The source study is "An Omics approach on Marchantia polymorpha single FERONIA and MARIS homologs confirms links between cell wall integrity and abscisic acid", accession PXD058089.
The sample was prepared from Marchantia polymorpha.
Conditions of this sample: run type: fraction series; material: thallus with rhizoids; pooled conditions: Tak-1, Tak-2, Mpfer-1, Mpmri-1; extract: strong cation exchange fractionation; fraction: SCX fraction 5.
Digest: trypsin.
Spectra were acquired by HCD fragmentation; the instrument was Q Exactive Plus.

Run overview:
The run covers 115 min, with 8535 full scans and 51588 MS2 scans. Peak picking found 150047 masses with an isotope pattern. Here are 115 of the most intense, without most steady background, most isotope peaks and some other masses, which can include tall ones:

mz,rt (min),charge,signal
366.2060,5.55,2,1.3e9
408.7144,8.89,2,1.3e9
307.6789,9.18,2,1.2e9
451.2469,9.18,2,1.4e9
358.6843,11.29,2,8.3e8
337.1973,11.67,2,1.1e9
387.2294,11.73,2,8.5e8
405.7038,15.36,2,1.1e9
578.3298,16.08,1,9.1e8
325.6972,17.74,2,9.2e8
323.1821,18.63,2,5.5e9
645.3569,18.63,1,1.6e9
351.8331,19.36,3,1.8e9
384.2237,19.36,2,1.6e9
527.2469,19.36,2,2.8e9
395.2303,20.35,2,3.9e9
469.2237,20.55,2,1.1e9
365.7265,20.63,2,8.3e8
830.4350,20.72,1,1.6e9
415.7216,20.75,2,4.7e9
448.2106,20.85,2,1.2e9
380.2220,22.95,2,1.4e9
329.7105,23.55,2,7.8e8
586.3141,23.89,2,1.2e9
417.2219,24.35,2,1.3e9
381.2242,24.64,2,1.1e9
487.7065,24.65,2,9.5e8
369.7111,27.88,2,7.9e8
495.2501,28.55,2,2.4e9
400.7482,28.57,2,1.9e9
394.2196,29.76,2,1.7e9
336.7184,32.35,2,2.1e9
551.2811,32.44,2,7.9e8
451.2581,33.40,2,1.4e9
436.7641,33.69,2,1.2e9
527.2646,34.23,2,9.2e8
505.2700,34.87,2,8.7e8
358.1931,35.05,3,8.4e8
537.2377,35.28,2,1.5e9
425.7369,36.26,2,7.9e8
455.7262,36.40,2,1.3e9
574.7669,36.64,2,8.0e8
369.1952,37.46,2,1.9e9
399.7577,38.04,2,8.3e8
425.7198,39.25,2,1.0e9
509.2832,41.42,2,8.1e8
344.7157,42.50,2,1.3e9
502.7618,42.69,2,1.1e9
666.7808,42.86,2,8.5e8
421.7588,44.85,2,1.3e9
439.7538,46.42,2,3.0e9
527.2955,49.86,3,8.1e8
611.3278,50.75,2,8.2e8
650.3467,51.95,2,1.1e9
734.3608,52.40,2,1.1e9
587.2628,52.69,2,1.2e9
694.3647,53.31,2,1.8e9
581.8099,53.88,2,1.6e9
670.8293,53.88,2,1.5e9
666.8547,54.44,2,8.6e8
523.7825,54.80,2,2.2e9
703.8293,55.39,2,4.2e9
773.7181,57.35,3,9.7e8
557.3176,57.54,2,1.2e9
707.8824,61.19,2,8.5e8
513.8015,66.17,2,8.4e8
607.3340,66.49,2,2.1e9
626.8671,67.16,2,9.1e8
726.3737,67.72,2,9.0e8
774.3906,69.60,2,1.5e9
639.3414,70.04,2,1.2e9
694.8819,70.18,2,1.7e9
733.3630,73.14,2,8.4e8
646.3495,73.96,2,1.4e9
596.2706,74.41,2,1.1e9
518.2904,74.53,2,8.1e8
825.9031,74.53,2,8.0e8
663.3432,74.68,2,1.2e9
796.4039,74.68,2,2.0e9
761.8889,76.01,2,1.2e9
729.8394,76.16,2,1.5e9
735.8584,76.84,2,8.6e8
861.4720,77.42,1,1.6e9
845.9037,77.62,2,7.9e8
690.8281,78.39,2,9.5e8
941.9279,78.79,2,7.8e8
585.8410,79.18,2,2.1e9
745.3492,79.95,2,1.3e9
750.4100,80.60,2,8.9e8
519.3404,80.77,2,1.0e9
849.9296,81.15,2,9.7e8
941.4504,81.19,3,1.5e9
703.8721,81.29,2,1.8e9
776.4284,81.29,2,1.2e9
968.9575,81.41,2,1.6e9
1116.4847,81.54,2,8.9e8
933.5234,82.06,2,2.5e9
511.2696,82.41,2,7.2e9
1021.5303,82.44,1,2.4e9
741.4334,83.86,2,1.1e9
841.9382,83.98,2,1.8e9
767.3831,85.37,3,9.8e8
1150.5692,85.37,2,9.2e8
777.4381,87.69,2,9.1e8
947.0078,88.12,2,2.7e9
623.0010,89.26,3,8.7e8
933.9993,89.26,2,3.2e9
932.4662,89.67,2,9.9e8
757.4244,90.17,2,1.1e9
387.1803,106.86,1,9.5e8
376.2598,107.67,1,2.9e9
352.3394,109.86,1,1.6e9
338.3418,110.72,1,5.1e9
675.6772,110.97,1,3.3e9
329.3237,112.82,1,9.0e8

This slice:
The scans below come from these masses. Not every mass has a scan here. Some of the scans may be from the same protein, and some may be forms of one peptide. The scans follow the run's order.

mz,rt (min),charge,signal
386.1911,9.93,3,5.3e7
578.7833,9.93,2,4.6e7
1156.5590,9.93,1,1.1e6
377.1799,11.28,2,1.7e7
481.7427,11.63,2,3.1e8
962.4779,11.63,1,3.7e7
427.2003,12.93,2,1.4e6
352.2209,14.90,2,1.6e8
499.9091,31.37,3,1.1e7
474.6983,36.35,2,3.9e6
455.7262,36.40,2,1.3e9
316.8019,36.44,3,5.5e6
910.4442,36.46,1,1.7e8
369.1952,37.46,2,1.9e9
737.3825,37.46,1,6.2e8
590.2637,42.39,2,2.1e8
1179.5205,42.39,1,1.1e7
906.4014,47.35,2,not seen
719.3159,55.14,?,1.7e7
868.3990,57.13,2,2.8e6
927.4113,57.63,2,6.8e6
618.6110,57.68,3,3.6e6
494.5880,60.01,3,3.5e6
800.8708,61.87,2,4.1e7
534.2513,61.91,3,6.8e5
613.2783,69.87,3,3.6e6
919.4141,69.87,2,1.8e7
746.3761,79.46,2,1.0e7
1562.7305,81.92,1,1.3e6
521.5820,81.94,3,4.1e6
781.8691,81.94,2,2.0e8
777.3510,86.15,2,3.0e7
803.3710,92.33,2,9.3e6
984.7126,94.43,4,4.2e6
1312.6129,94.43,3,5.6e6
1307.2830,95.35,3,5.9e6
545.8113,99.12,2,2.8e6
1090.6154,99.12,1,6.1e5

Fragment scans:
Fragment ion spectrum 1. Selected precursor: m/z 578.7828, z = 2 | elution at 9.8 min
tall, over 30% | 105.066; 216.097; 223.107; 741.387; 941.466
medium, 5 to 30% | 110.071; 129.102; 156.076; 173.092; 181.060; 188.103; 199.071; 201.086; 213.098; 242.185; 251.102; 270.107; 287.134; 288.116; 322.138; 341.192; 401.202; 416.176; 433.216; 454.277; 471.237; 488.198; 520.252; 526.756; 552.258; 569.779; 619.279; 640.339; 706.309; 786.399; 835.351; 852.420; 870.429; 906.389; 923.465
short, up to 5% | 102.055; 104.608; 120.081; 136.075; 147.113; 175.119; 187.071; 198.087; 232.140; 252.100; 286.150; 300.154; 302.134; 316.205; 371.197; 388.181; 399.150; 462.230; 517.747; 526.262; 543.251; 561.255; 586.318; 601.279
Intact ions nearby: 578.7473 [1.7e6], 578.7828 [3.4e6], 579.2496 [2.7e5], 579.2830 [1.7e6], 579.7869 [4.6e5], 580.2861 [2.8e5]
Candidates:
* SQAETGEIKGH (very strong, 99%)
Protein: Ribulose bisphosphate carboxylase large chain (rbcL, P06292)
Assignments:
m/z 156.076: y(1)
m/z 213.098: y(2)
m/z 341.192: y(3)
m/z 454.277: y(4)
m/z 640.339: y(6)
m/z 741.387: y(7)
m/z 371.197: y(7)++
m/z 870.429: y(8)
m/z 941.466: y(9)
m/z 471.237: y(9)++
m/z 216.097: b(2)
m/z 287.134: b(3)
m/z 416.176: b(4)
m/z 852.420: y(8)-H2O
m/z 462.230: y(9)-H2O++
m/z 526.262: y(10)-H2O++
m/z 526.756: y(10)-NH3++
m/z 198.087: b(2)-H2O
m/z 199.071: b(2)-NH3
m/z 270.107: b(3)-NH3
m/z 399.150: b(4)-NH3
m/z 188.103: a(2)
m/z 388.181: a(4)
m/z 569.779: precursor-H2O++
m/z 173.092: internal AE-CO
m/z 187.071: internal GE
m/z 201.086: internal AE
m/z 242.185: internal IK
m/z 288.116: internal ETG
m/z 300.154: internal GEI
m/z 302.134: internal AET
m/z 401.202: internal TGEI
m/z 102.055: imm. E
m/z 110.071: imm. H

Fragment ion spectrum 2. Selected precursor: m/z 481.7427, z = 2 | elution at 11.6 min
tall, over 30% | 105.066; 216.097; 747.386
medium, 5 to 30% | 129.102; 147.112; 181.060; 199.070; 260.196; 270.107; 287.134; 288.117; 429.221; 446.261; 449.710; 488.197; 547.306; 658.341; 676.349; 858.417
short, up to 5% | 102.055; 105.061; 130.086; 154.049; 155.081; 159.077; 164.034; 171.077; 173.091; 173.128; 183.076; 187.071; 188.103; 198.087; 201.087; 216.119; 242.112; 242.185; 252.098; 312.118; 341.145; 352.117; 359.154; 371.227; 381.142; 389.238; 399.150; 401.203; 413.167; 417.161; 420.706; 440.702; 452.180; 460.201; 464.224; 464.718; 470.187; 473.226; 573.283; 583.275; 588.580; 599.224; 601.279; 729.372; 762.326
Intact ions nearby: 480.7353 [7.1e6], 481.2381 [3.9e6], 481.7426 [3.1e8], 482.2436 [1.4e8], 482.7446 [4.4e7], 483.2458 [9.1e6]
Compared with scan 1, the neutral mass is about 194.08 Da lighter. The peaks in common include that scan's b(2) and b(3). Shifted by that mass: that scan's y(3) to 147.112 (y(1) here), y(4) to 260.196 (y(2) here), y(6) to 446.261 (y(4) here), y(7) to 547.306 (y(5) here), y(8) to 676.349 (y(6) here).
Candidates:
* SQAETGEIK (very strong, 99%)
Protein: Ribulose bisphosphate carboxylase large chain (rbcL, P06292)
Assignments:
m/z 147.112: y(1)
m/z 260.196: y(2)
m/z 389.238: y(3)
m/z 446.261: y(4)
m/z 547.306: y(5)
m/z 676.349: y(6)
m/z 747.386: y(7)
m/z 216.097: b(2)
m/z 287.134: b(3)
m/z 129.102: y(1)-H2O
m/z 130.086: y(1)-NH3
m/z 242.185: y(2)-H2O
m/z 371.227: y(3)-H2O
m/z 658.341: y(6)-H2O
m/z 729.372: y(7)-H2O
m/z 858.417: y(8)-NH3
m/z 429.221: y(8)-H2O++
m/z 198.087: b(2)-H2O
m/z 199.070: b(2)-NH3
m/z 270.107: b(3)-NH3
m/z 399.150: b(4)-NH3
m/z 188.103: a(2)
m/z 473.226: precursor-NH3++
m/z 159.077: internal TG
m/z 173.091: internal AE-CO
m/z 183.076: internal AE-H2O
m/z 187.071: internal GE
m/z 201.087: internal AE
m/z 288.117: internal ETG
m/z 359.154: internal AETG
m/z 401.203: internal TGEI
m/z 417.161: internal ETGE
m/z 102.055: imm. E

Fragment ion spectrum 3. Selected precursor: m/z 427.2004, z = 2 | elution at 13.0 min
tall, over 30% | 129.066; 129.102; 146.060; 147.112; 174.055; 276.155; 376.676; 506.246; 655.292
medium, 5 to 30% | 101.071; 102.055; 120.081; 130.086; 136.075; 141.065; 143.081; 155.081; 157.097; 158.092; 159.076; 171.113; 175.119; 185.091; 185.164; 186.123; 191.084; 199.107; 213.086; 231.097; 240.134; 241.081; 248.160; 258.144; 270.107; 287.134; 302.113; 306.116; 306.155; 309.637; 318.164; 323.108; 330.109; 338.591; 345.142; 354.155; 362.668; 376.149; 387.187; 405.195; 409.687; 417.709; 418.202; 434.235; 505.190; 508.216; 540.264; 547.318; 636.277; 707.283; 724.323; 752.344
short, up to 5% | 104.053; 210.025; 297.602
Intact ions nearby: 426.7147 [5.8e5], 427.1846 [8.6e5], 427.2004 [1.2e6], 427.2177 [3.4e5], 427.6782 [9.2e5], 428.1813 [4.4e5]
Candidates:
* TPDYETK (strong, 95%)
Protein: Ribulose bisphosphate carboxylase large chain (rbcL, P06292)
Assignments:
m/z 147.112: y(1)
m/z 248.160: y(2)
m/z 540.264: y(4)
m/z 655.292: y(5)
m/z 752.344: y(6)
m/z 376.676: y(6)++
m/z 199.107: b(2)
m/z 707.283: b(6)
m/z 129.102: y(1)-H2O
m/z 130.086: y(1)-NH3
m/z 171.113: a(2)
m/z 376.149: internal PDY
m/z 505.190: internal PDYE
m/z 102.055: imm. E
m/z 136.075: imm. Y

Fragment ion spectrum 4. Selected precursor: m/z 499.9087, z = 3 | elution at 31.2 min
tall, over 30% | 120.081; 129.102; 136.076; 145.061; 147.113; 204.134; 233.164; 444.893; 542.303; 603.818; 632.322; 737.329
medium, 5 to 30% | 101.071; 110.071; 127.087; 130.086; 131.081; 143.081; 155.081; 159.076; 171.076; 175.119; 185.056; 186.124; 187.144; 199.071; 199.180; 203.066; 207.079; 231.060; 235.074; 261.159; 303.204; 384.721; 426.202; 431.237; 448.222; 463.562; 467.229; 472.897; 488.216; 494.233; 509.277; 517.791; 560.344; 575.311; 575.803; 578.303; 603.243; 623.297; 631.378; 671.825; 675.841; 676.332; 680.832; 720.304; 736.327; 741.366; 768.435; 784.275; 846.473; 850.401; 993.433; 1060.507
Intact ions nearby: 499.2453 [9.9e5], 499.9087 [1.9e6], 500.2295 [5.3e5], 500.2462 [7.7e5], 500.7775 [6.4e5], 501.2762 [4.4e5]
Candidates:
* M(+15.99)SGGDH(+15.99)IHAGTVVGK (moderate, 75%)
Protein: Ribulose bisphosphate carboxylase large chain (rbcL, P06292), if the peptide is right
Assignments:
m/z 147.113: y(1)
m/z 204.134: y(2)
m/z 303.204: y(3)
m/z 560.344: y(6)
m/z 631.378: y(7)
m/z 768.435: y(8)
m/z 384.721: y(8)++
m/z 517.791: y(10)++
m/z 575.311: y(11)++
m/z 603.818: y(12)++
m/z 632.322: y(13)++
m/z 675.841: y(14)++
m/z 235.074: b(2)
m/z 129.102: y(1)-H2O
m/z 130.086: y(1)-NH3
m/z 186.124: y(2)-H2O
m/z 509.277: y(10)-NH3++
m/z 171.076: b(2)-CH4SO
m/z 207.079: a(2)
m/z 494.233: precursor-NH3+++
m/z 110.071: imm. H

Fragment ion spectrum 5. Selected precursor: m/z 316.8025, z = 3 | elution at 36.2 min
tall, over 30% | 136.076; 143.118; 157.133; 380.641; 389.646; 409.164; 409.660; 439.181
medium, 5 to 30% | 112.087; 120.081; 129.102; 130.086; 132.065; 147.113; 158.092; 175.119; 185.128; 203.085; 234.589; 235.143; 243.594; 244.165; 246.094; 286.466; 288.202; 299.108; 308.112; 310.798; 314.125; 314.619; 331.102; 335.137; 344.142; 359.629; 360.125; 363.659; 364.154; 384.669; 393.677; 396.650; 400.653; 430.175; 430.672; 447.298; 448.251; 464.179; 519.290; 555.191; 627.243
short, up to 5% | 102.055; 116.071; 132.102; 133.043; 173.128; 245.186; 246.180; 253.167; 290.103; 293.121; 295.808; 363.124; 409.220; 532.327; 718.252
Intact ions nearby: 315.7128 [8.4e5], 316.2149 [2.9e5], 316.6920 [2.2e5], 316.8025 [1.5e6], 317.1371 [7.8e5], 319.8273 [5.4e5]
Candidates:
* AVYEC(+57.02)LR + a calcium ion in place of two protons (+37.947 Da) (site open) (strong, 90%)
Protein: Ribulose bisphosphate carboxylase large chain (rbcL, P06292)
Assignments:
m/z 175.119: y(1)
m/z 288.202: y(2)
m/z 308.112: y(4)++
m/z 389.646: y(5)++
m/z 439.181: y(6)++
m/z 293.121: y(6)+++
m/z 158.092: y(1)-NH3
m/z 299.108: y(4)-H2O++
m/z 380.641: y(5)-H2O++
m/z 430.175: y(6)-H2O++
m/z 143.118: a(2)
m/z 310.798: precursor-H2O+++
m/z 112.087: imm. R-NH3
m/z 133.043: imm. C(cam)
m/z 136.076: imm. Y

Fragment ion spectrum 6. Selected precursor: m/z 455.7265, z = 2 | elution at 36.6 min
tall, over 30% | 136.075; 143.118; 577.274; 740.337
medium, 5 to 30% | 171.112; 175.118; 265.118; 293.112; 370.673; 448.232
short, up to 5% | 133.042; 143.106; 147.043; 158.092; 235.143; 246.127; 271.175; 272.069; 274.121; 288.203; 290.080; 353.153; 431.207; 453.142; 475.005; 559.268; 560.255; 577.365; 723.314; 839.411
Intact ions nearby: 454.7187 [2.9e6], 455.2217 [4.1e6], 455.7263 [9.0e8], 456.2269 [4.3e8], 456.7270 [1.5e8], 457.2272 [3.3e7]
Compared with scan 5, this peptide measures about 37.95 Da lighter. Recurring here: scan 5's y(1) and y(2). Shifted by that mass, divided by the ion's charge: that scan's y(5)++ to 370.673.
Candidates:
* AVYEC(+57.02)LR (very strong, 99%)
Protein: Ribulose bisphosphate carboxylase large chain (rbcL, P06292)
Assignments:
m/z 175.118: y(1)
m/z 288.203: y(2)
m/z 448.232: y(3)
m/z 577.274: y(4)
m/z 740.337: y(5)
m/z 370.673: y(5)++
m/z 839.411: y(6)
m/z 171.112: b(2)
m/z 158.092: y(1)-NH3
m/z 271.175: y(2)-NH3
m/z 431.207: y(3)-NH3
m/z 559.268: y(4)-H2O
m/z 723.314: y(5)-NH3
m/z 143.118: a(2)
m/z 246.127: internal C(+57.02)L-CO
m/z 265.118: internal YE-CO
m/z 272.069: internal EC(+57.02)-H2O
m/z 274.121: internal C(+57.02)L
m/z 290.080: internal EC(+57.02)
m/z 293.112: internal YE
m/z 453.142: internal YEC(+57.02)
m/z 133.042: imm. C(cam)
m/z 136.075: imm. Y

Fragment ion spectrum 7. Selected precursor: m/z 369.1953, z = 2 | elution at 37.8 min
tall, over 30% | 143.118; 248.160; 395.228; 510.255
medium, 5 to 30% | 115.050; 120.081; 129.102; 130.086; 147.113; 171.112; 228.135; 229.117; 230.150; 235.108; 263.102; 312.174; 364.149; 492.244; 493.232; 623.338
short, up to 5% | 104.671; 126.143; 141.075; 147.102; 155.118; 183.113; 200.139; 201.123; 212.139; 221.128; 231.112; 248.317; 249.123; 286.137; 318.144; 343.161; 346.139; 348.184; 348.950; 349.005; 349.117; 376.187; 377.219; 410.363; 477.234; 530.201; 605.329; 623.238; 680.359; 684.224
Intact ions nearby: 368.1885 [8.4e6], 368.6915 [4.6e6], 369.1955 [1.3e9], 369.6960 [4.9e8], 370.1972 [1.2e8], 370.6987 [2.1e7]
Candidates:
* GGLDFTK (very strong, 99%)
Protein: Ribulose bisphosphate carboxylase large chain (rbcL, P06292)
Assignments:
m/z 147.113: y(1)
m/z 248.160: y(2)
m/z 395.228: y(3)
m/z 510.255: y(4)
m/z 623.338: y(5)
m/z 312.174: y(5)++
m/z 680.359: y(6)
m/z 115.050: b(2)
m/z 228.135: b(3)
m/z 343.161: b(4)
m/z 129.102: y(1)-H2O
m/z 130.086: y(1)-NH3
m/z 230.150: y(2)-H2O
m/z 377.219: y(3)-H2O
m/z 492.244: y(4)-H2O
m/z 493.232: y(4)-NH3
m/z 605.329: y(5)-H2O
m/z 200.139: a(3)
m/z 143.118: internal GL-CO
m/z 171.112: internal GL
m/z 201.123: internal LD-CO
m/z 221.128: internal FT-CO
m/z 229.117: internal LD
m/z 231.112: internal FT-H2O
m/z 235.108: internal DF-CO
m/z 249.123: internal FT
m/z 263.102: internal DF
m/z 286.137: internal GLD
m/z 346.139: internal DFT-H2O
m/z 364.149: internal DFT
m/z 376.187: internal LDF
m/z 477.234: internal LDFT
m/z 120.081: imm. F

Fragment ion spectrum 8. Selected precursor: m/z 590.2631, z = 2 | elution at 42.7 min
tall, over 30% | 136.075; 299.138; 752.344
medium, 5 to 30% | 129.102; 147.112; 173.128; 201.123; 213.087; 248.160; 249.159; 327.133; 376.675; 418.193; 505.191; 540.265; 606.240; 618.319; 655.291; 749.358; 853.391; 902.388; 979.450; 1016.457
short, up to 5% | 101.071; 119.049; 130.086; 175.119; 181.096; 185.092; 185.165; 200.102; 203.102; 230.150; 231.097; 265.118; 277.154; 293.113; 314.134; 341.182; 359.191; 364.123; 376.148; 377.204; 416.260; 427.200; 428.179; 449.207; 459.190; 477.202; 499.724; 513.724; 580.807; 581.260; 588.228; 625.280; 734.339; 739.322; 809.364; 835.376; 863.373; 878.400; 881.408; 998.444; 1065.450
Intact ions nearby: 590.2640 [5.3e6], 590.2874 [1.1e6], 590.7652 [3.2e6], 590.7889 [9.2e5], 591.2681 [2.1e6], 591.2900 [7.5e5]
Against scan 3, the neutral mass is about 326.13 Da heavier. The peaks in common include that scan's y(1), y(2), y(4), y(5), y(6) and y(6)++.
Candidates:
* YYTPDYETK (very strong, 99%)
Protein: Ribulose bisphosphate carboxylase large chain (rbcL, P06292)
Assignments:
m/z 147.112: y(1)
m/z 248.160: y(2)
m/z 377.204: y(3)
m/z 540.265: y(4)
m/z 655.291: y(5)
m/z 752.344: y(6)
m/z 376.675: y(6)++
m/z 853.391: y(7)
m/z 427.200: y(7)++
m/z 1016.457: y(8)
m/z 327.133: b(2)
m/z 428.179: b(3)
m/z 129.102: y(1)-H2O
m/z 130.086: y(1)-NH3
m/z 230.150: y(2)-H2O
m/z 359.191: y(3)-H2O
m/z 734.339: y(6)-H2O
m/z 835.376: y(7)-H2O
m/z 418.193: y(7)-H2O++
m/z 998.444: y(8)-H2O
m/z 499.724: y(8)-H2O++
m/z 299.138: a(2)
m/z 581.260: precursor-H2O++
m/z 185.092: internal PD-CO
m/z 203.102: internal ET-CO
m/z 213.087: internal PD
m/z 231.097: internal ET
m/z 265.118: internal YT
m/z 293.113: internal YE
m/z 314.134: internal TPD
m/z 376.148: internal PDY
m/z 505.191: internal PDYE
m/z 606.240: internal PDYET
m/z 136.075: imm. Y

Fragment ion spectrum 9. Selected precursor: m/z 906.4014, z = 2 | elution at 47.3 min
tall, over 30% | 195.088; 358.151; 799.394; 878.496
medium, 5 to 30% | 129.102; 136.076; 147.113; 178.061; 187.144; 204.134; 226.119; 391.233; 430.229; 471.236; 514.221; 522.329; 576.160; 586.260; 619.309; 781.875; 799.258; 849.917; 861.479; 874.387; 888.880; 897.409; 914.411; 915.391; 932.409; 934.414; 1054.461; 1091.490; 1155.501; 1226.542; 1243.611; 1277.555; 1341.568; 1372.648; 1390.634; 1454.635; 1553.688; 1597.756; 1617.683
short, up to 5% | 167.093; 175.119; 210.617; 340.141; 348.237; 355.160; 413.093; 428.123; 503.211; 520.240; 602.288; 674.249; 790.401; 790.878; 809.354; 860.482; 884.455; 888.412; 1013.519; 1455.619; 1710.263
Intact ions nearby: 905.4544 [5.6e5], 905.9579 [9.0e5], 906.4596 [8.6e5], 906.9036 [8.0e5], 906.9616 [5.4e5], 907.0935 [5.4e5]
Candidates:
* GHYLN(+0.98)ATAGTC(+57.02)EEM(+15.99)LK (strong, 90%)
Protein: Ribulose bisphosphate carboxylase large chain (rbcL, P06292)
Assignments:
m/z 147.113: y(1)
m/z 1054.461: y(9)
m/z 1155.501: y(10)
m/z 1226.542: y(11)
m/z 1341.568: y(12)
m/z 1454.635: y(13)
m/z 809.354: y(14)++
m/z 195.088: b(2)
m/z 358.151: b(3)
m/z 471.236: b(4)
m/z 586.260: b(5)
m/z 129.102: y(1)-H2O
m/z 340.141: b(3)-H2O
m/z 167.093: a(2)
m/z 897.409: precursor-H2O++
m/z 136.076: imm. Y

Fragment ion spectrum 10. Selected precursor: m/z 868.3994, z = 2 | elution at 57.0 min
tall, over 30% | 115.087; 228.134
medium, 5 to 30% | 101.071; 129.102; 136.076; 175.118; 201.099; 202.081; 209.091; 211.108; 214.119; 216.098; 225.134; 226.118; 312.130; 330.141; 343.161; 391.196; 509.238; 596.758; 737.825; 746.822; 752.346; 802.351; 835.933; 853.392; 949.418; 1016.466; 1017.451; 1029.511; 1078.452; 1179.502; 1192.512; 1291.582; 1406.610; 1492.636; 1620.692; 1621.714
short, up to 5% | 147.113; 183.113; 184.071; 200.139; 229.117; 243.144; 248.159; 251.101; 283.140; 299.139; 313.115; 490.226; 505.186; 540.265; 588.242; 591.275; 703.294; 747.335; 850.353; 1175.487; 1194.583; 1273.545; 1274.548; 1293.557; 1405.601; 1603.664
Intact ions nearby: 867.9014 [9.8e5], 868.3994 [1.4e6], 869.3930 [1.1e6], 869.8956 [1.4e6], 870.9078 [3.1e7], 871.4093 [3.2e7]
Compared with scan 7, this peptide measures about 998.41 Da heavier. The peaks in common include that scan's b(3) and b(4). Moved by the same mass: that scan's y(5) to 1621.714 (y(14) here).
Candidates:
* GGLDFTKDDENVNSQP (strong, 90%)
Protein: Ribulose bisphosphate carboxylase large chain (rbcL, P06292)
Assignments:
m/z 1621.714: y(14)
m/z 228.134: b(3)
m/z 343.161: b(4)
m/z 490.226: b(5)
m/z 591.275: b(6)
m/z 949.418: b(9)
m/z 1078.452: b(10)
m/z 1192.512: b(11)
m/z 596.758: b(11)++
m/z 1291.582: b(12)
m/z 1405.601: b(13)
m/z 1492.636: b(14)
m/z 746.822: b(14)++
m/z 1620.692: b(15)
m/z 226.118: y(2)-H2O
m/z 1175.487: b(11)-NH3
m/z 588.242: b(11)-NH3++
m/z 1273.545: b(12)-H2O
m/z 1274.548: b(12)-NH3
m/z 737.825: b(14)-H2O++
m/z 1603.664: b(15)-NH3
m/z 802.351: b(15)-NH3++
m/z 200.139: a(3)
m/z 101.071: imm. Q

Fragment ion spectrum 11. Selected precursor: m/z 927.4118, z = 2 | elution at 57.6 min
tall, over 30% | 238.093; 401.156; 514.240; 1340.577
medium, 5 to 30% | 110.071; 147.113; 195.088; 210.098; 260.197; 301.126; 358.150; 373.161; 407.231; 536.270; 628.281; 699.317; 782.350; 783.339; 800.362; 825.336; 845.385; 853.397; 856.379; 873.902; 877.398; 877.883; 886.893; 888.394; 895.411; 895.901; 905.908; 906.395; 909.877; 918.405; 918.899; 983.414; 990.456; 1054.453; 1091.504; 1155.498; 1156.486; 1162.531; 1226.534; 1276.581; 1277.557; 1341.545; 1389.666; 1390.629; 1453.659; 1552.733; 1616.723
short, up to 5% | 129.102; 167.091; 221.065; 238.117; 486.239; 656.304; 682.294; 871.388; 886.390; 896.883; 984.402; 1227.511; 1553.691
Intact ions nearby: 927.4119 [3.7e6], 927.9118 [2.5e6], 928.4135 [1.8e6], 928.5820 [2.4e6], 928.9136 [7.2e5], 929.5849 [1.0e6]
Compared with scan 9, this peptide measures about 42.02 Da heavier. The peaks in common include scan 9's y(1), y(9), y(10) and y(11). Moved by the same mass: that scan's b(5) to 628.281.
Candidates:
* (+43.01)-GHYLNATAGTC(+57.02)EEM(+15.99)LK (strong, 90%)
Protein: Ribulose bisphosphate carboxylase large chain (rbcL, P06292)
Assignments:
m/z 147.113: y(1)
m/z 260.197: y(2)
m/z 407.231: y(3)
m/z 536.270: y(4)
m/z 983.414: y(8)
m/z 1054.453: y(9)
m/z 1155.498: y(10)
m/z 1226.534: y(11)
m/z 1340.577: y(12)
m/z 1453.659: y(13)
m/z 1616.723: y(14)
m/z 877.398: y(15)++
m/z 238.093: b(2)
m/z 401.156: b(3)
m/z 514.240: b(4)
m/z 628.281: b(5)
m/z 699.317: b(6)
m/z 800.362: b(7)
m/z 129.102: y(1)-H2O
m/z 990.456: y(9)-CH4SO
m/z 1091.504: y(10)-CH4SO
m/z 1162.531: y(11)-CH4SO
m/z 1276.581: y(12)-CH4SO
m/z 1389.666: y(13)-CH4SO
m/z 1552.733: y(14)-CH4SO
m/z 682.294: b(6)-NH3
m/z 782.350: b(7)-H2O
m/z 783.339: b(7)-NH3
m/z 853.397: b(8)-H2O
m/z 210.098: a(2)
m/z 373.161: a(3)
m/z 895.411: precursor-CH4SO++
m/z 918.405: precursor-H2O++
m/z 918.899: precursor-NH3++
m/z 301.126: internal HY
m/z 110.071: imm. H

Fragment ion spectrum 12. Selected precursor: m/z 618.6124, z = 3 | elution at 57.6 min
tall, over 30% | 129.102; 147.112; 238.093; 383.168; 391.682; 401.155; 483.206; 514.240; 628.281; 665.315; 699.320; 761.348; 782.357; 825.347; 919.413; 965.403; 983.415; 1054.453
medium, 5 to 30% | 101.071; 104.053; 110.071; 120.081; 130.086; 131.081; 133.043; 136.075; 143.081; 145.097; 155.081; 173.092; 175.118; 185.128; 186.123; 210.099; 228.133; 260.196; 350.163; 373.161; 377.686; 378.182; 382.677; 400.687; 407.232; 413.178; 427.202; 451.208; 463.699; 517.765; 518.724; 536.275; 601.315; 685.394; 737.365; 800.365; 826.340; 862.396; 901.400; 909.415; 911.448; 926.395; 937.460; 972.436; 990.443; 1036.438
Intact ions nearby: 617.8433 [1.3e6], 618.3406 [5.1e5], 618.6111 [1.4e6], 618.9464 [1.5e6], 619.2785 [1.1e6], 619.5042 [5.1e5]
The same neutral mass as scan 11, in a different charge state and at about the same time. The peaks in common include that scan's b(6), b(7), y(1), y(2), y(3), y(4), y(8) and y(9).
Candidates:
* (+43.01)-GHYLNATAGTC(+57.02)EEM(+15.99)LK (strong, 90%)
Protein: Ribulose bisphosphate carboxylase large chain (rbcL, P06292)
Assignments:
m/z 147.112: y(1)
m/z 260.196: y(2)
m/z 407.232: y(3)
m/z 536.275: y(4)
m/z 665.315: y(5)
m/z 825.347: y(6)
m/z 413.178: y(6)++
m/z 926.395: y(7)
m/z 463.699: y(7)++
m/z 983.415: y(8)
m/z 1054.453: y(9)
m/z 238.093: b(2)
m/z 401.155: b(3)
m/z 514.240: b(4)
m/z 628.281: b(5)
m/z 699.320: b(6)
m/z 350.163: b(6)++
m/z 800.365: b(7)
m/z 400.687: b(7)++
m/z 129.102: y(1)-H2O
m/z 130.086: y(1)-NH3
m/z 601.315: y(5)-CH4SO
m/z 761.348: y(6)-CH4SO
m/z 862.396: y(7)-CH4SO
m/z 919.413: y(8)-CH4SO
m/z 965.403: y(8)-H2O
m/z 483.206: y(8)-H2O++
m/z 1036.438: y(9)-H2O
m/z 518.724: y(9)-H2O++
m/z 782.357: b(7)-H2O
m/z 391.682: b(7)-H2O++
m/z 427.202: b(8)-H2O++
m/z 210.099: a(2)
m/z 373.161: a(3)
m/z 145.097: internal AT-CO
m/z 155.081: internal AT-H2O
m/z 173.092: internal AT
m/z 228.133: internal LN
m/z 104.053: imm. M
m/z 110.071: imm. H
m/z 133.043: imm. C(cam)
m/z 136.075: imm. Y

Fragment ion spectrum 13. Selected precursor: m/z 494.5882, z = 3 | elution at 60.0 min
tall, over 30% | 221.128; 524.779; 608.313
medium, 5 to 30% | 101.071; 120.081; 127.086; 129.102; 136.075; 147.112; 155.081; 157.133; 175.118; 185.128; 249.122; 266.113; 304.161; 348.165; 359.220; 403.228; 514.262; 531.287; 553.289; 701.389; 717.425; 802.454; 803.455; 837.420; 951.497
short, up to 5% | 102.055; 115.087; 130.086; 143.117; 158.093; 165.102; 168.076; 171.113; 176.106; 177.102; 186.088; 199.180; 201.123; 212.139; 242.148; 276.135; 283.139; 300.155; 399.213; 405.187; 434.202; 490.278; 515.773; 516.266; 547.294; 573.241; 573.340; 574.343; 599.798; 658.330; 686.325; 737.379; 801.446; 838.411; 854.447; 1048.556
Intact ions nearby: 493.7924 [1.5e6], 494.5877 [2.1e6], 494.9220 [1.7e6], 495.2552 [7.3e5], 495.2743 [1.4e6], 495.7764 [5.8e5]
Candidates:
* TFQGPPH(+15.99)GIQVER (strong, 90%)
Protein: Ribulose bisphosphate carboxylase large chain (rbcL, P06292)
Assignments:
m/z 175.118: y(1)
m/z 304.161: y(2)
m/z 403.228: y(3)
m/z 531.287: y(4)
m/z 701.389: y(6)
m/z 854.447: y(7)
m/z 951.497: y(8)
m/z 1048.556: y(9)
m/z 524.779: y(9)++
m/z 553.289: y(10)++
m/z 249.122: b(2)
m/z 434.202: b(4)
m/z 158.093: y(1)-NH3
m/z 514.262: y(4)-NH3
m/z 837.420: y(7)-NH3
m/z 515.773: y(9)-H2O++
m/z 516.266: y(9)-NH3++
m/z 608.313: y(11)-H2O++
m/z 221.128: a(2)
m/z 127.086: internal GP-CO
m/z 143.117: internal GI-CO
m/z 155.081: internal GP
m/z 171.113: internal GI
m/z 186.088: internal QG
m/z 242.148: internal IQ
m/z 276.135: internal FQ
m/z 283.139: internal QGP
m/z 348.165: internal PPH(+15.99)
m/z 405.187: internal GPPH(+15.99)
m/z 101.071: imm. Q
m/z 102.055: imm. E
m/z 120.081: imm. F

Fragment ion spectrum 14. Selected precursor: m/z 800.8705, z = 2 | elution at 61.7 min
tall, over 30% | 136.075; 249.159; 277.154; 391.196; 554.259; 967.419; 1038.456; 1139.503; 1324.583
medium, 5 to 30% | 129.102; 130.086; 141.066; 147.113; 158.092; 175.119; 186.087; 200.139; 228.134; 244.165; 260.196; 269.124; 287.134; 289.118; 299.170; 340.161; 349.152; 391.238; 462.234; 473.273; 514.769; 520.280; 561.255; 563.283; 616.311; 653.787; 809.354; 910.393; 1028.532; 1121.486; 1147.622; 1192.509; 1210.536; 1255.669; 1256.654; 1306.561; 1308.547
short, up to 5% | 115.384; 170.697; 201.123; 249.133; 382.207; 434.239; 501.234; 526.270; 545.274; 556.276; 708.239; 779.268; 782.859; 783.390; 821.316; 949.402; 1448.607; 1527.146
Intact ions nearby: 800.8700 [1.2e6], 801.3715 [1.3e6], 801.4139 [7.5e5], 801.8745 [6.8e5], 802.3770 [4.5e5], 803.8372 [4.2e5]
Candidates:
* YLNATAGTC(+57.02)EEMLK (very strong, 99%)
Protein: Ribulose bisphosphate carboxylase large chain (rbcL, P06292)
Assignments:
m/z 147.113: y(1)
m/z 260.196: y(2)
m/z 391.238: y(3)
m/z 520.280: y(4)
m/z 809.354: y(6)
m/z 910.393: y(7)
m/z 967.419: y(8)
m/z 1038.456: y(9)
m/z 1139.503: y(10)
m/z 1210.536: y(11)
m/z 1324.583: y(12)
m/z 277.154: b(2)
m/z 391.196: b(3)
m/z 462.234: b(4)
m/z 563.283: b(5)
m/z 129.102: y(1)-H2O
m/z 130.086: y(1)-NH3
m/z 949.402: y(8)-H2O
m/z 1121.486: y(10)-H2O
m/z 561.255: y(10)-H2O++
m/z 653.787: y(12)-H2O++
m/z 545.274: b(5)-H2O
m/z 616.311: b(6)-H2O
m/z 249.159: a(2)
m/z 434.239: a(4)
m/z 158.092: internal NA-CO
m/z 186.087: internal NA
m/z 200.139: internal LN-CO
m/z 228.134: internal LN
m/z 269.124: internal NAT-H2O
m/z 287.134: internal NAT
m/z 299.170: internal LNA
m/z 136.075: imm. Y

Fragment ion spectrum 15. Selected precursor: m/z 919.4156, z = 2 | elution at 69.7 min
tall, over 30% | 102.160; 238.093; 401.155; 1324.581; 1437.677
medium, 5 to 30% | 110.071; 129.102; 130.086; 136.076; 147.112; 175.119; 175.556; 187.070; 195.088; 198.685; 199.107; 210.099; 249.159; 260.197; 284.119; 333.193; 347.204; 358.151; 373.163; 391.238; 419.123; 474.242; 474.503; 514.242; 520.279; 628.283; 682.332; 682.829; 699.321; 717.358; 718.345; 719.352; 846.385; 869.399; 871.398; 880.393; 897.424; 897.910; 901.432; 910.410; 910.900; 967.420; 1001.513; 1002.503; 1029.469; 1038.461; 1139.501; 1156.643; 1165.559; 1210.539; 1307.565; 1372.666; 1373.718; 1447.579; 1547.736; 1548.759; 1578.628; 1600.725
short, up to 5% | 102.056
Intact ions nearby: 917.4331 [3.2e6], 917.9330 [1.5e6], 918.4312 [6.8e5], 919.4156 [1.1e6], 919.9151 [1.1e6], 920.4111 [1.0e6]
Compared with scan 11, the neutral mass is about 15.99 Da lighter. Recurring here: that scan's b(2), b(3), b(4), b(5), b(6), y(1) and y(2). Moved by the same mass: that scan's y(3) to 391.238, y(4) to 520.279, y(8) to 967.420, y(9) to 1038.461, y(10) to 1139.501.
Candidates:
* (+43.01)-GHYLNATAGTC(+57.02)EEMLK (strong, 90%)
Protein: Ribulose bisphosphate carboxylase large chain (rbcL, P06292)
Assignments:
m/z 147.112: y(1)
m/z 260.197: y(2)
m/z 391.238: y(3)
m/z 520.279: y(4)
m/z 910.410: y(7)
m/z 967.420: y(8)
m/z 1038.461: y(9)
m/z 1139.501: y(10)
m/z 1210.539: y(11)
m/z 1324.581: y(12)
m/z 1437.677: y(13)
m/z 719.352: y(13)++
m/z 1600.725: y(14)
m/z 869.399: y(15)++
m/z 238.093: b(2)
m/z 401.155: b(3)
m/z 514.242: b(4)
m/z 628.283: b(5)
m/z 699.321: b(6)
m/z 871.398: b(8)
m/z 1029.469: b(10)
m/z 1447.579: b(13)
m/z 1578.628: b(14)
m/z 129.102: y(1)-H2O
m/z 130.086: y(1)-NH3
m/z 1307.565: y(12)-NH3
m/z 210.099: a(2)
m/z 373.163: a(3)
m/z 910.900: precursor-NH3++
m/z 419.123: internal C(+57.02)EE
m/z 102.056: imm. E
m/z 110.071: imm. H
m/z 136.076: imm. Y

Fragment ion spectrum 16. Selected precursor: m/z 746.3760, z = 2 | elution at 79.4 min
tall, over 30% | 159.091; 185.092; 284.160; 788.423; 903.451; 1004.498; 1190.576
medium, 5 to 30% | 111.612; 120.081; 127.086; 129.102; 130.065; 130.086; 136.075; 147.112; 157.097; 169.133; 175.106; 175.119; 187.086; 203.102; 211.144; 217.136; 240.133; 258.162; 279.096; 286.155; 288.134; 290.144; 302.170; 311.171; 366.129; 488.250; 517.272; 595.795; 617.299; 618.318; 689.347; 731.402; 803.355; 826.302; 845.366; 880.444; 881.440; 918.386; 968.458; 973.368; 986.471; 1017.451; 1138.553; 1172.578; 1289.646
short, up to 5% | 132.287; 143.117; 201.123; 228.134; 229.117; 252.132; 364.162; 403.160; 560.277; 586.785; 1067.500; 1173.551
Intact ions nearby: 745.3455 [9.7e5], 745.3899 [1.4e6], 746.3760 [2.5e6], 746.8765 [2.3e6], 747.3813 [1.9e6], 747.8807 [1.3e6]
Candidates:
* TTVWTDGLTNLDR (very strong, 99%)
Protein: Ribulose bisphosphate carboxylase large chain (rbcL, P06292)
Assignments:
m/z 175.119: y(1)
m/z 290.144: y(2)
m/z 517.272: y(4)
m/z 618.318: y(5)
m/z 731.402: y(6)
m/z 788.423: y(7)
m/z 903.451: y(8)
m/z 1004.498: y(9)
m/z 1190.576: y(10)
m/z 595.795: y(10)++
m/z 1289.646: y(11)
m/z 203.102: b(2)
m/z 302.170: b(3)
m/z 488.250: b(4)
m/z 1173.551: y(10)-NH3
m/z 586.785: y(10)-H2O++
m/z 185.092: b(2)-H2O
m/z 284.160: b(3)-H2O
m/z 175.106: a(2)
m/z 201.123: internal TV
m/z 228.134: internal NL
m/z 229.117: internal LD
m/z 286.155: internal VW
m/z 288.134: internal WT
m/z 403.160: internal WTD
m/z 159.091: imm. W

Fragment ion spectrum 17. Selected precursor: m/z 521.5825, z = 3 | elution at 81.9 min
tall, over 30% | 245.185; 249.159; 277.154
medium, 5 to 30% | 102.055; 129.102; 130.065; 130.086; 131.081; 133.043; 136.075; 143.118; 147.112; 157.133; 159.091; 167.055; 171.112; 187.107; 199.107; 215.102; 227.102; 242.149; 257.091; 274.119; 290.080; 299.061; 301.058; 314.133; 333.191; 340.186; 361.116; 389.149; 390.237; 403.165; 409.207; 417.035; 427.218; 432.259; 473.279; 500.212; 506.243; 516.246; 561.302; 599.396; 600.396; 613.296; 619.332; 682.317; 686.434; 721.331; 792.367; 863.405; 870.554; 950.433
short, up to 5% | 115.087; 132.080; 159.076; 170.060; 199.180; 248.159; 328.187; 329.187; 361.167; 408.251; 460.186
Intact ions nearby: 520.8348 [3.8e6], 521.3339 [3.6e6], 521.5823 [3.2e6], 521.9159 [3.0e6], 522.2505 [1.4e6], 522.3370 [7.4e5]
Candidates:
* WSPELSAAC(+57.02)EVWK (very strong, 99%)
Protein: a variant or close relative of Ribulose bisphosphate carboxylase large chain (rbcL, P06292)
Assignments:
m/z 147.112: y(1)
m/z 333.191: y(2)
m/z 432.259: y(3)
m/z 561.302: y(4)
m/z 721.331: y(5)
m/z 361.167: y(5)++
m/z 792.367: y(6)
m/z 863.405: y(7)
m/z 950.433: y(8)
m/z 274.119: b(2)
m/z 500.212: b(4)
m/z 613.296: b(5)
m/z 129.102: y(1)-H2O
m/z 130.086: y(1)-NH3
m/z 682.317: b(6)-H2O
m/z 314.133: internal SPE
m/z 340.186: internal PEL
m/z 361.116: internal AC(+57.02)E
m/z 389.149: internal C(+57.02)EV
m/z 427.218: internal SPEL
m/z 460.186: internal AC(+57.02)EV
m/z 102.055: imm. E
m/z 133.043: imm. C(cam)
m/z 159.091: imm. W

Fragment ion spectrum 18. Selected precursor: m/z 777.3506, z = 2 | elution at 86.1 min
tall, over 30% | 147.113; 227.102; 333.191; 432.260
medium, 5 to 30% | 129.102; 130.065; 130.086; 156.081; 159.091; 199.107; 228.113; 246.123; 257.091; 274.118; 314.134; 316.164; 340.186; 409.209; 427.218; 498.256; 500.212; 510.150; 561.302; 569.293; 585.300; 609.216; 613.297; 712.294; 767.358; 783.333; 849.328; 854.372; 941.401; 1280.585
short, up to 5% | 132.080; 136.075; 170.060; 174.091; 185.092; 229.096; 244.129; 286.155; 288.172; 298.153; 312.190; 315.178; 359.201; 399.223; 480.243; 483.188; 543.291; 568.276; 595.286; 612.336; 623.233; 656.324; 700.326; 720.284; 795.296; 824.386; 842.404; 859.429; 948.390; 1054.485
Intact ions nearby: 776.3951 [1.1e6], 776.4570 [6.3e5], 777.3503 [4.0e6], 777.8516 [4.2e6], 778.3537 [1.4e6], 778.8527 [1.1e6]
Against scan 17, the neutral mass is about 9.04 Da lighter. Recurring here: scan 17's b(2), b(4), b(5), y(1), y(2), y(3) and y(4). Moved by the same mass: scan 17's y(5) to 712.294, y(6) to 783.333, y(7) to 854.372, y(8) to 941.401.
Candidates:
* WSPELSAAC(+47.98)EVWK (strong, 90%)
Protein: a variant or close relative of Ribulose bisphosphate carboxylase large chain (rbcL, P06292)
Assignments:
m/z 147.113: y(1)
m/z 333.191: y(2)
m/z 432.260: y(3)
m/z 561.302: y(4)
m/z 712.294: y(5)
m/z 783.333: y(6)
m/z 854.372: y(7)
m/z 941.401: y(8)
m/z 1054.485: y(9)
m/z 1280.585: y(11)
m/z 274.118: b(2)
m/z 500.212: b(4)
m/z 613.297: b(5)
m/z 700.326: b(6)
m/z 842.404: b(8)
m/z 129.102: y(1)-H2O
m/z 130.086: y(1)-NH3
m/z 315.178: y(2)-H2O
m/z 316.164: y(2)-NH3
m/z 543.291: y(4)-H2O
m/z 595.286: b(5)-H2O
m/z 824.386: b(8)-H2O
m/z 246.123: a(2)
m/z 585.300: a(5)
m/z 185.092: internal SP
m/z 199.107: internal PE-CO
m/z 227.102: internal PE
m/z 286.155: internal VW
m/z 314.134: internal SPE
m/z 340.186: internal PEL
m/z 427.218: internal SPEL
m/z 498.256: internal PELSA
m/z 569.293: internal PELSAA
m/z 159.091: imm. W

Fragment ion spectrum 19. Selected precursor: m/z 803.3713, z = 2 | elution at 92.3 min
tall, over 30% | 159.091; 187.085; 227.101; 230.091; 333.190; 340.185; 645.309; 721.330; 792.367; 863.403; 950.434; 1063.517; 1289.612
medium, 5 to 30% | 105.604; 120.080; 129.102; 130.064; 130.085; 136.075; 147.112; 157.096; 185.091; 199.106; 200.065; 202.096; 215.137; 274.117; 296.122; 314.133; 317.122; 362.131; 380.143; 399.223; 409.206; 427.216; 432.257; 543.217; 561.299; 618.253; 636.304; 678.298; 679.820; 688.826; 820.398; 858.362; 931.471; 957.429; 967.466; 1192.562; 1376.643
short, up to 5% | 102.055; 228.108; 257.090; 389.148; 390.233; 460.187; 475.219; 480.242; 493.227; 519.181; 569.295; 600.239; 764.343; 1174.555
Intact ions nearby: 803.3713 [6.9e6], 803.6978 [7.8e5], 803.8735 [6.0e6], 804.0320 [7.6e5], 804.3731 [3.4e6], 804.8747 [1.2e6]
Against scan 17, the neutral mass is about 43.00 Da heavier. Shared peaks include that scan's y(1), y(2), y(3), y(4), y(5), y(6), y(7) and y(8). Moved by the same mass: scan 17's b(2) to 317.122, b(4) to 543.217.
Candidates:
* (+43.01)-WSPELSAAC(+57.02)EVWK (strong, 85%)
Protein: a variant or close relative of Ribulose bisphosphate carboxylase large chain (rbcL, P06292)
Assignments:
m/z 147.112: y(1)
m/z 333.190: y(2)
m/z 432.257: y(3)
m/z 561.299: y(4)
m/z 721.330: y(5)
m/z 792.367: y(6)
m/z 863.403: y(7)
m/z 950.434: y(8)
m/z 1063.517: y(9)
m/z 1192.562: y(10)
m/z 1289.612: y(11)
m/z 645.309: y(11)++
m/z 1376.643: y(12)
m/z 688.826: y(12)++
m/z 230.091: b(1)
m/z 317.122: b(2)
m/z 543.217: b(4)
m/z 129.102: y(1)-H2O
m/z 130.085: y(1)-NH3
m/z 1174.555: y(10)-H2O
m/z 636.304: y(11)-H2O++
m/z 679.820: y(12)-H2O++
m/z 202.096: a(1)
m/z 157.096: internal SP-CO
m/z 185.091: internal SP
m/z 199.106: internal PE-CO
m/z 227.101: internal PE
m/z 296.122: internal SPE-H2O
m/z 314.133: internal SPE
m/z 340.185: internal PEL
m/z 389.148: internal C(+57.02)EV
m/z 427.216: internal SPEL
m/z 102.055: imm. E
m/z 159.091: imm. W

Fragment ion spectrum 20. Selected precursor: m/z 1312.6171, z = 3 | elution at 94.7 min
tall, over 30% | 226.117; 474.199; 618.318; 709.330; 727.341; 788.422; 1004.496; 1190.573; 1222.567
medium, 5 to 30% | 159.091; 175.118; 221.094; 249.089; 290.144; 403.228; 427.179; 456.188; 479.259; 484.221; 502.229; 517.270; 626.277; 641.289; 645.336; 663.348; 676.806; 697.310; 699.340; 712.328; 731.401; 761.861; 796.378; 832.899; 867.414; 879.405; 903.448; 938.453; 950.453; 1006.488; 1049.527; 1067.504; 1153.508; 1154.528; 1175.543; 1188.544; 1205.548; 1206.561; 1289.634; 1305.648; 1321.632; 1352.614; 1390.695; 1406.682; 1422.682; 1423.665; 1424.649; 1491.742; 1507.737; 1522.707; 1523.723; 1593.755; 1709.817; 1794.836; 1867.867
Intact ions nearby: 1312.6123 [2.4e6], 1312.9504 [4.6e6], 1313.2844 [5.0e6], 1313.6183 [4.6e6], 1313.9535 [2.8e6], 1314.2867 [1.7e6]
Against scan 16, this peptide measures about 2444.09 Da heavier. The peaks in common include scan 16's y(1), y(2), y(4), y(5), y(6), y(7), y(8) and y(9).
Candidates:
* M(+15.99)TPQPGVPAEEAGAAVAAESSTGTWTTVW(+31.99)TDGLTNLDR (strong, 85%)
Protein: a variant or close relative of Ribulose bisphosphate carboxylase large chain (rbcL, P06292)
Assignments:
m/z 175.118: y(1)
m/z 290.144: y(2)
m/z 403.228: y(3)
m/z 517.270: y(4)
m/z 618.318: y(5)
m/z 731.401: y(6)
m/z 788.422: y(7)
m/z 903.448: y(8)
m/z 1004.496: y(9)
m/z 1222.567: y(10)
m/z 1321.632: y(11)
m/z 1422.682: y(12)
m/z 1523.723: y(13)
m/z 1709.817: y(14)
m/z 1867.867: y(16)
m/z 249.089: b(2)
m/z 474.199: b(4)
m/z 727.341: b(7)
m/z 1153.508: b(11)
m/z 1352.614: b(14)
m/z 1522.707: b(16)
m/z 1593.755: b(17)
m/z 1205.548: y(10)-NH3
m/z 456.188: b(4)-H2O
m/z 709.330: b(7)-H2O
m/z 221.094: a(2)
m/z 226.117: internal PQ
m/z 427.179: internal PAEE
m/z 479.259: internal PQPGV
m/z 159.091: imm. W

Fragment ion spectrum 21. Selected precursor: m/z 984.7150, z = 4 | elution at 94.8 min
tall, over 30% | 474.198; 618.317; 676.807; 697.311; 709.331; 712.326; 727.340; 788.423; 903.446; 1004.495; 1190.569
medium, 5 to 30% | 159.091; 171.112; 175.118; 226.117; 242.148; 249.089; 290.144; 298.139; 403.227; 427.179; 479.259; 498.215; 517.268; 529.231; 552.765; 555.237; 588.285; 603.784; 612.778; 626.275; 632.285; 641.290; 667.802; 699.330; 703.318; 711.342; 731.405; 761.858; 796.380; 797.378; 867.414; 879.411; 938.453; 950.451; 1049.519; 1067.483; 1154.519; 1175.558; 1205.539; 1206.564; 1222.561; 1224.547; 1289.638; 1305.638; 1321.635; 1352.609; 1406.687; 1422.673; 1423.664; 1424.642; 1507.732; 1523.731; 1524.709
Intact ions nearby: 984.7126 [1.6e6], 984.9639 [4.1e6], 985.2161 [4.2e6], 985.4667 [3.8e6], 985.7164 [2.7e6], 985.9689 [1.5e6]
The same neutral mass as scan 20, in a different charge state and at about the same time. Shared peaks include scan 20's y(6), y(7), y(8), y(9), y(10), y(11), y(12) and y(13).
Candidates:
* M(+15.99)TPQPGVPAEEAGAAVAAESSTGTWTTVW(+31.99)TDGLTNLDR (strong, 85%)
Protein: a variant or close relative of Ribulose bisphosphate carboxylase large chain (rbcL, P06292)
Assignments:
m/z 175.118: y(1)
m/z 290.144: y(2)
m/z 403.227: y(3)
m/z 517.268: y(4)
m/z 618.317: y(5)
m/z 731.405: y(6)
m/z 788.423: y(7)
m/z 903.446: y(8)
m/z 1004.495: y(9)
m/z 1222.561: y(10)
m/z 1321.635: y(11)
m/z 1422.673: y(12)
m/z 1523.731: y(13)
m/z 249.089: b(2)
m/z 474.198: b(4)
m/z 727.340: b(7)
m/z 1224.547: b(12)
m/z 1352.609: b(14)
m/z 1205.539: y(10)-NH3
m/z 709.331: b(7)-H2O
m/z 171.112: internal AV
m/z 226.117: internal PQ
m/z 242.148: internal AAV
m/z 298.139: internal PAE
m/z 427.179: internal PAEE
m/z 479.259: internal PQPGV
m/z 498.215: internal PAEEA
m/z 555.237: internal PAEEAG
m/z 159.091: imm. W

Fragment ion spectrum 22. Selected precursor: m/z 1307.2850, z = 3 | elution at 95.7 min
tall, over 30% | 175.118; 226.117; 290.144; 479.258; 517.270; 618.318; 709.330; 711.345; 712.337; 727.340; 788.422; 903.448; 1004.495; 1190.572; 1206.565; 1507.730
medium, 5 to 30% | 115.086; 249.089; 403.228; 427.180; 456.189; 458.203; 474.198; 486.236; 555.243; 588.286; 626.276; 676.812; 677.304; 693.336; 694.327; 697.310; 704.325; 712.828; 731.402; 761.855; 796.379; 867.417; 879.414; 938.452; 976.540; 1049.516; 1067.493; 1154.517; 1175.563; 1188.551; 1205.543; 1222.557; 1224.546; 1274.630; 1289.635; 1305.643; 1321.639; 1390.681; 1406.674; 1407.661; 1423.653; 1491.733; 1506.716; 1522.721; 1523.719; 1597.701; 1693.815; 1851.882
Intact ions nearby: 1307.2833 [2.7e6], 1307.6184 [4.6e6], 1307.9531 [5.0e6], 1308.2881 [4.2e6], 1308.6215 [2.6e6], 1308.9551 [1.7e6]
Candidates:
* M(+15.99)TPQPGVPAEEAGAAVAAESSTGTWTTVW(+15.99)TDGLTNLDR (weak, 40%)
* M(+15.99)TPQPGVPAEEAGAAVAAESSTGTW(+15.99)TTVWTDGLTNLDR (very weak, 30%)
Protein: a variant or close relative of Ribulose bisphosphate carboxylase large chain (rbcL, P06292), if the peptide is right
Assignments, taking the likeliest candidate:
m/z 175.118: y(1)
m/z 290.144: y(2)
m/z 403.228: y(3)
m/z 517.270: y(4)
m/z 618.318: y(5)
m/z 731.402: y(6)
m/z 788.422: y(7)
m/z 903.448: y(8)
m/z 1004.495: y(9)
m/z 1206.565: y(10)
m/z 1305.643: y(11)
m/z 1406.674: y(12)
m/z 1507.730: y(13)
m/z 1693.815: y(14)
m/z 1851.882: y(16)
m/z 249.089: b(2)
m/z 474.198: b(4)
m/z 727.340: b(7)
m/z 1224.546: b(12)
m/z 1423.653: b(15)
m/z 1522.721: b(16)
m/z 1188.551: y(10)-H2O
m/z 456.189: b(4)-H2O
m/z 709.330: b(7)-H2O
m/z 226.117: internal PQ
m/z 427.180: internal PAEE
m/z 479.258: internal PQPGV
m/z 1523.719: b(16) iso1

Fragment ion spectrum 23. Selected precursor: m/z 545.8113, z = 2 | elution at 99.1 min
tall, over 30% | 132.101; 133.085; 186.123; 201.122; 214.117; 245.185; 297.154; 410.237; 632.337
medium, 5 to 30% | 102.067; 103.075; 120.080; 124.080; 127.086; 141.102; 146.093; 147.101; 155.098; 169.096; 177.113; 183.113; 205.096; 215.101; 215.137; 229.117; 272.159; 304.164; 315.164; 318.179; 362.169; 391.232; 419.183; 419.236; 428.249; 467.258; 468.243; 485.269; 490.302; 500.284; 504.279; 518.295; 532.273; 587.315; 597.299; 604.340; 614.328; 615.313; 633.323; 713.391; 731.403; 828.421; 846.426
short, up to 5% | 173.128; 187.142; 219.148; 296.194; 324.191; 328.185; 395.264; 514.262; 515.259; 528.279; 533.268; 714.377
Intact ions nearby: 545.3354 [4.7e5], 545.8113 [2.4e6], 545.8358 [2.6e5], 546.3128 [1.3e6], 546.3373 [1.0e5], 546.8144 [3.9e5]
Candidates:
* NVTLGFVDLL (very strong, 99%)
Protein: a variant or close relative of Ribulose bisphosphate carboxylase large chain (rbcL, P06292)
Assignments:
m/z 132.101: y(1)
m/z 245.185: y(2)
m/z 214.117: b(2)
m/z 315.164: b(3)
m/z 428.249: b(4)
m/z 485.269: b(5)
m/z 632.337: b(6)
m/z 731.403: b(7)
m/z 846.426: b(8)
m/z 297.154: b(3)-H2O
m/z 410.237: b(4)-H2O
m/z 467.258: b(5)-H2O
m/z 468.243: b(5)-NH3
m/z 614.328: b(6)-H2O
m/z 615.313: b(6)-NH3
m/z 713.391: b(7)-H2O
m/z 714.377: b(7)-NH3
m/z 828.421: b(8)-H2O
m/z 186.123: a(2)
m/z 604.340: a(6)
m/z 173.128: internal VT-CO
m/z 183.113: internal VT-H2O
m/z 187.142: internal TL-CO
m/z 201.122: internal VT
m/z 205.096: internal GF
m/z 215.101: internal VD
m/z 215.137: internal TL
m/z 229.117: internal DL
m/z 272.159: internal TLG
m/z 304.164: internal GFV
m/z 318.179: internal LGF
m/z 328.185: internal VDL
m/z 362.169: internal FVD
m/z 120.080: imm. F

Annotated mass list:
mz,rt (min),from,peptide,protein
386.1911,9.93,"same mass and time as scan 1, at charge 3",SQAETGEIKGH,rbcL
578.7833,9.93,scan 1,SQAETGEIKGH,rbcL
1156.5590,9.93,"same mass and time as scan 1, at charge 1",SQAETGEIKGH,rbcL
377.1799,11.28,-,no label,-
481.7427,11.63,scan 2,SQAETGEIK,rbcL
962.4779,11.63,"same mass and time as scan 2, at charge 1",SQAETGEIK,rbcL
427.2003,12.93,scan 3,TPDYETK,rbcL
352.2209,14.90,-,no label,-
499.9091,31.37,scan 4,M(+15.99)SGGDH(+15.99)IHAGTVVGK (uncertain),"rbcL, if the peptide is right"
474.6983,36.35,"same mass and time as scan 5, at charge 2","AVYEC(+57.02)LR, carrying a calcium ion in place of two protons (+37.947 Da) at an undetermined site",rbcL
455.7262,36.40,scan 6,AVYEC(+57.02)LR,rbcL
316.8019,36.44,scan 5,"AVYEC(+57.02)LR, carrying a calcium ion in place of two protons (+37.947 Da) at an undetermined site",rbcL
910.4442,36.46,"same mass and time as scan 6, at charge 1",AVYEC(+57.02)LR,rbcL
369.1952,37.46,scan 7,GGLDFTK,rbcL
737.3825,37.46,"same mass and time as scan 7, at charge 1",GGLDFTK,rbcL
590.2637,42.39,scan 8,YYTPDYETK,rbcL
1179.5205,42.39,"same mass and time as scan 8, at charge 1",YYTPDYETK,rbcL
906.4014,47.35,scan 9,GHYLN(+0.98)ATAGTC(+57.02)EEM(+15.99)LK,rbcL
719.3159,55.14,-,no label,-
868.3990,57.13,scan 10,GGLDFTKDDENVNSQP,rbcL
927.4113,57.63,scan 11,(+43.01)-GHYLNATAGTC(+57.02)EEM(+15.99)LK,rbcL
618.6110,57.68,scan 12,(+43.01)-GHYLNATAGTC(+57.02)EEM(+15.99)LK,rbcL
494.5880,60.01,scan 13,TFQGPPH(+15.99)GIQVER,rbcL
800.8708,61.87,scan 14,YLNATAGTC(+57.02)EEMLK,rbcL
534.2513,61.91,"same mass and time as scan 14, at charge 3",YLNATAGTC(+57.02)EEMLK,rbcL
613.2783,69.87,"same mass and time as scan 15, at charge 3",(+43.01)-GHYLNATAGTC(+57.02)EEMLK,rbcL
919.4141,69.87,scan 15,(+43.01)-GHYLNATAGTC(+57.02)EEMLK,rbcL
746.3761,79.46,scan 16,TTVWTDGLTNLDR,rbcL
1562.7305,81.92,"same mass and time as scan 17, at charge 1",WSPELSAAC(+57.02)EVWK,a variant or close relative of rbcL
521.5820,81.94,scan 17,WSPELSAAC(+57.02)EVWK,a variant or close relative of rbcL
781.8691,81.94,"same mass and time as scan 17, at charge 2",WSPELSAAC(+57.02)EVWK,a variant or close relative of rbcL
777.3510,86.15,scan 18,WSPELSAAC(+47.98)EVWK,a variant or close relative of rbcL
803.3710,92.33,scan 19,(+43.01)-WSPELSAAC(+57.02)EVWK,a variant or close relative of rbcL
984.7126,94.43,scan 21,M(+15.99)TPQPGVPAEEAGAAVAAESSTGTWTTVW(+31.99)TDGLTNLDR,a variant or close relative of rbcL
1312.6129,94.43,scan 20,M(+15.99)TPQPGVPAEEAGAAVAAESSTGTWTTVW(+31.99)TDGLTNLDR,a variant or close relative of rbcL
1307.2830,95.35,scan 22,M(+15.99)TPQPGVPAEEAGAAVAAESSTGTWTTVW(+15.99)TDGLTNLDR (only a guess),"a variant or close relative of rbcL, if the peptide is right"
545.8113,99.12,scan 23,NVTLGFVDLL,a variant or close relative of rbcL
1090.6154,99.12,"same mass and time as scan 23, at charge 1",NVTLGFVDLL,a variant or close relative of rbcL

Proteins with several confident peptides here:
- Scans 1, 2, 3, 5, 6, 7, 8, 9, 10, 11, 12, 13, 14, 15, 16, 17, 18, 19, 20, 21 and 23: 14 peptides of Ribulose bisphosphate carboxylase large chain (rbcL, P06292) or of its close relatives. Scans 4 and 22 may belong here too.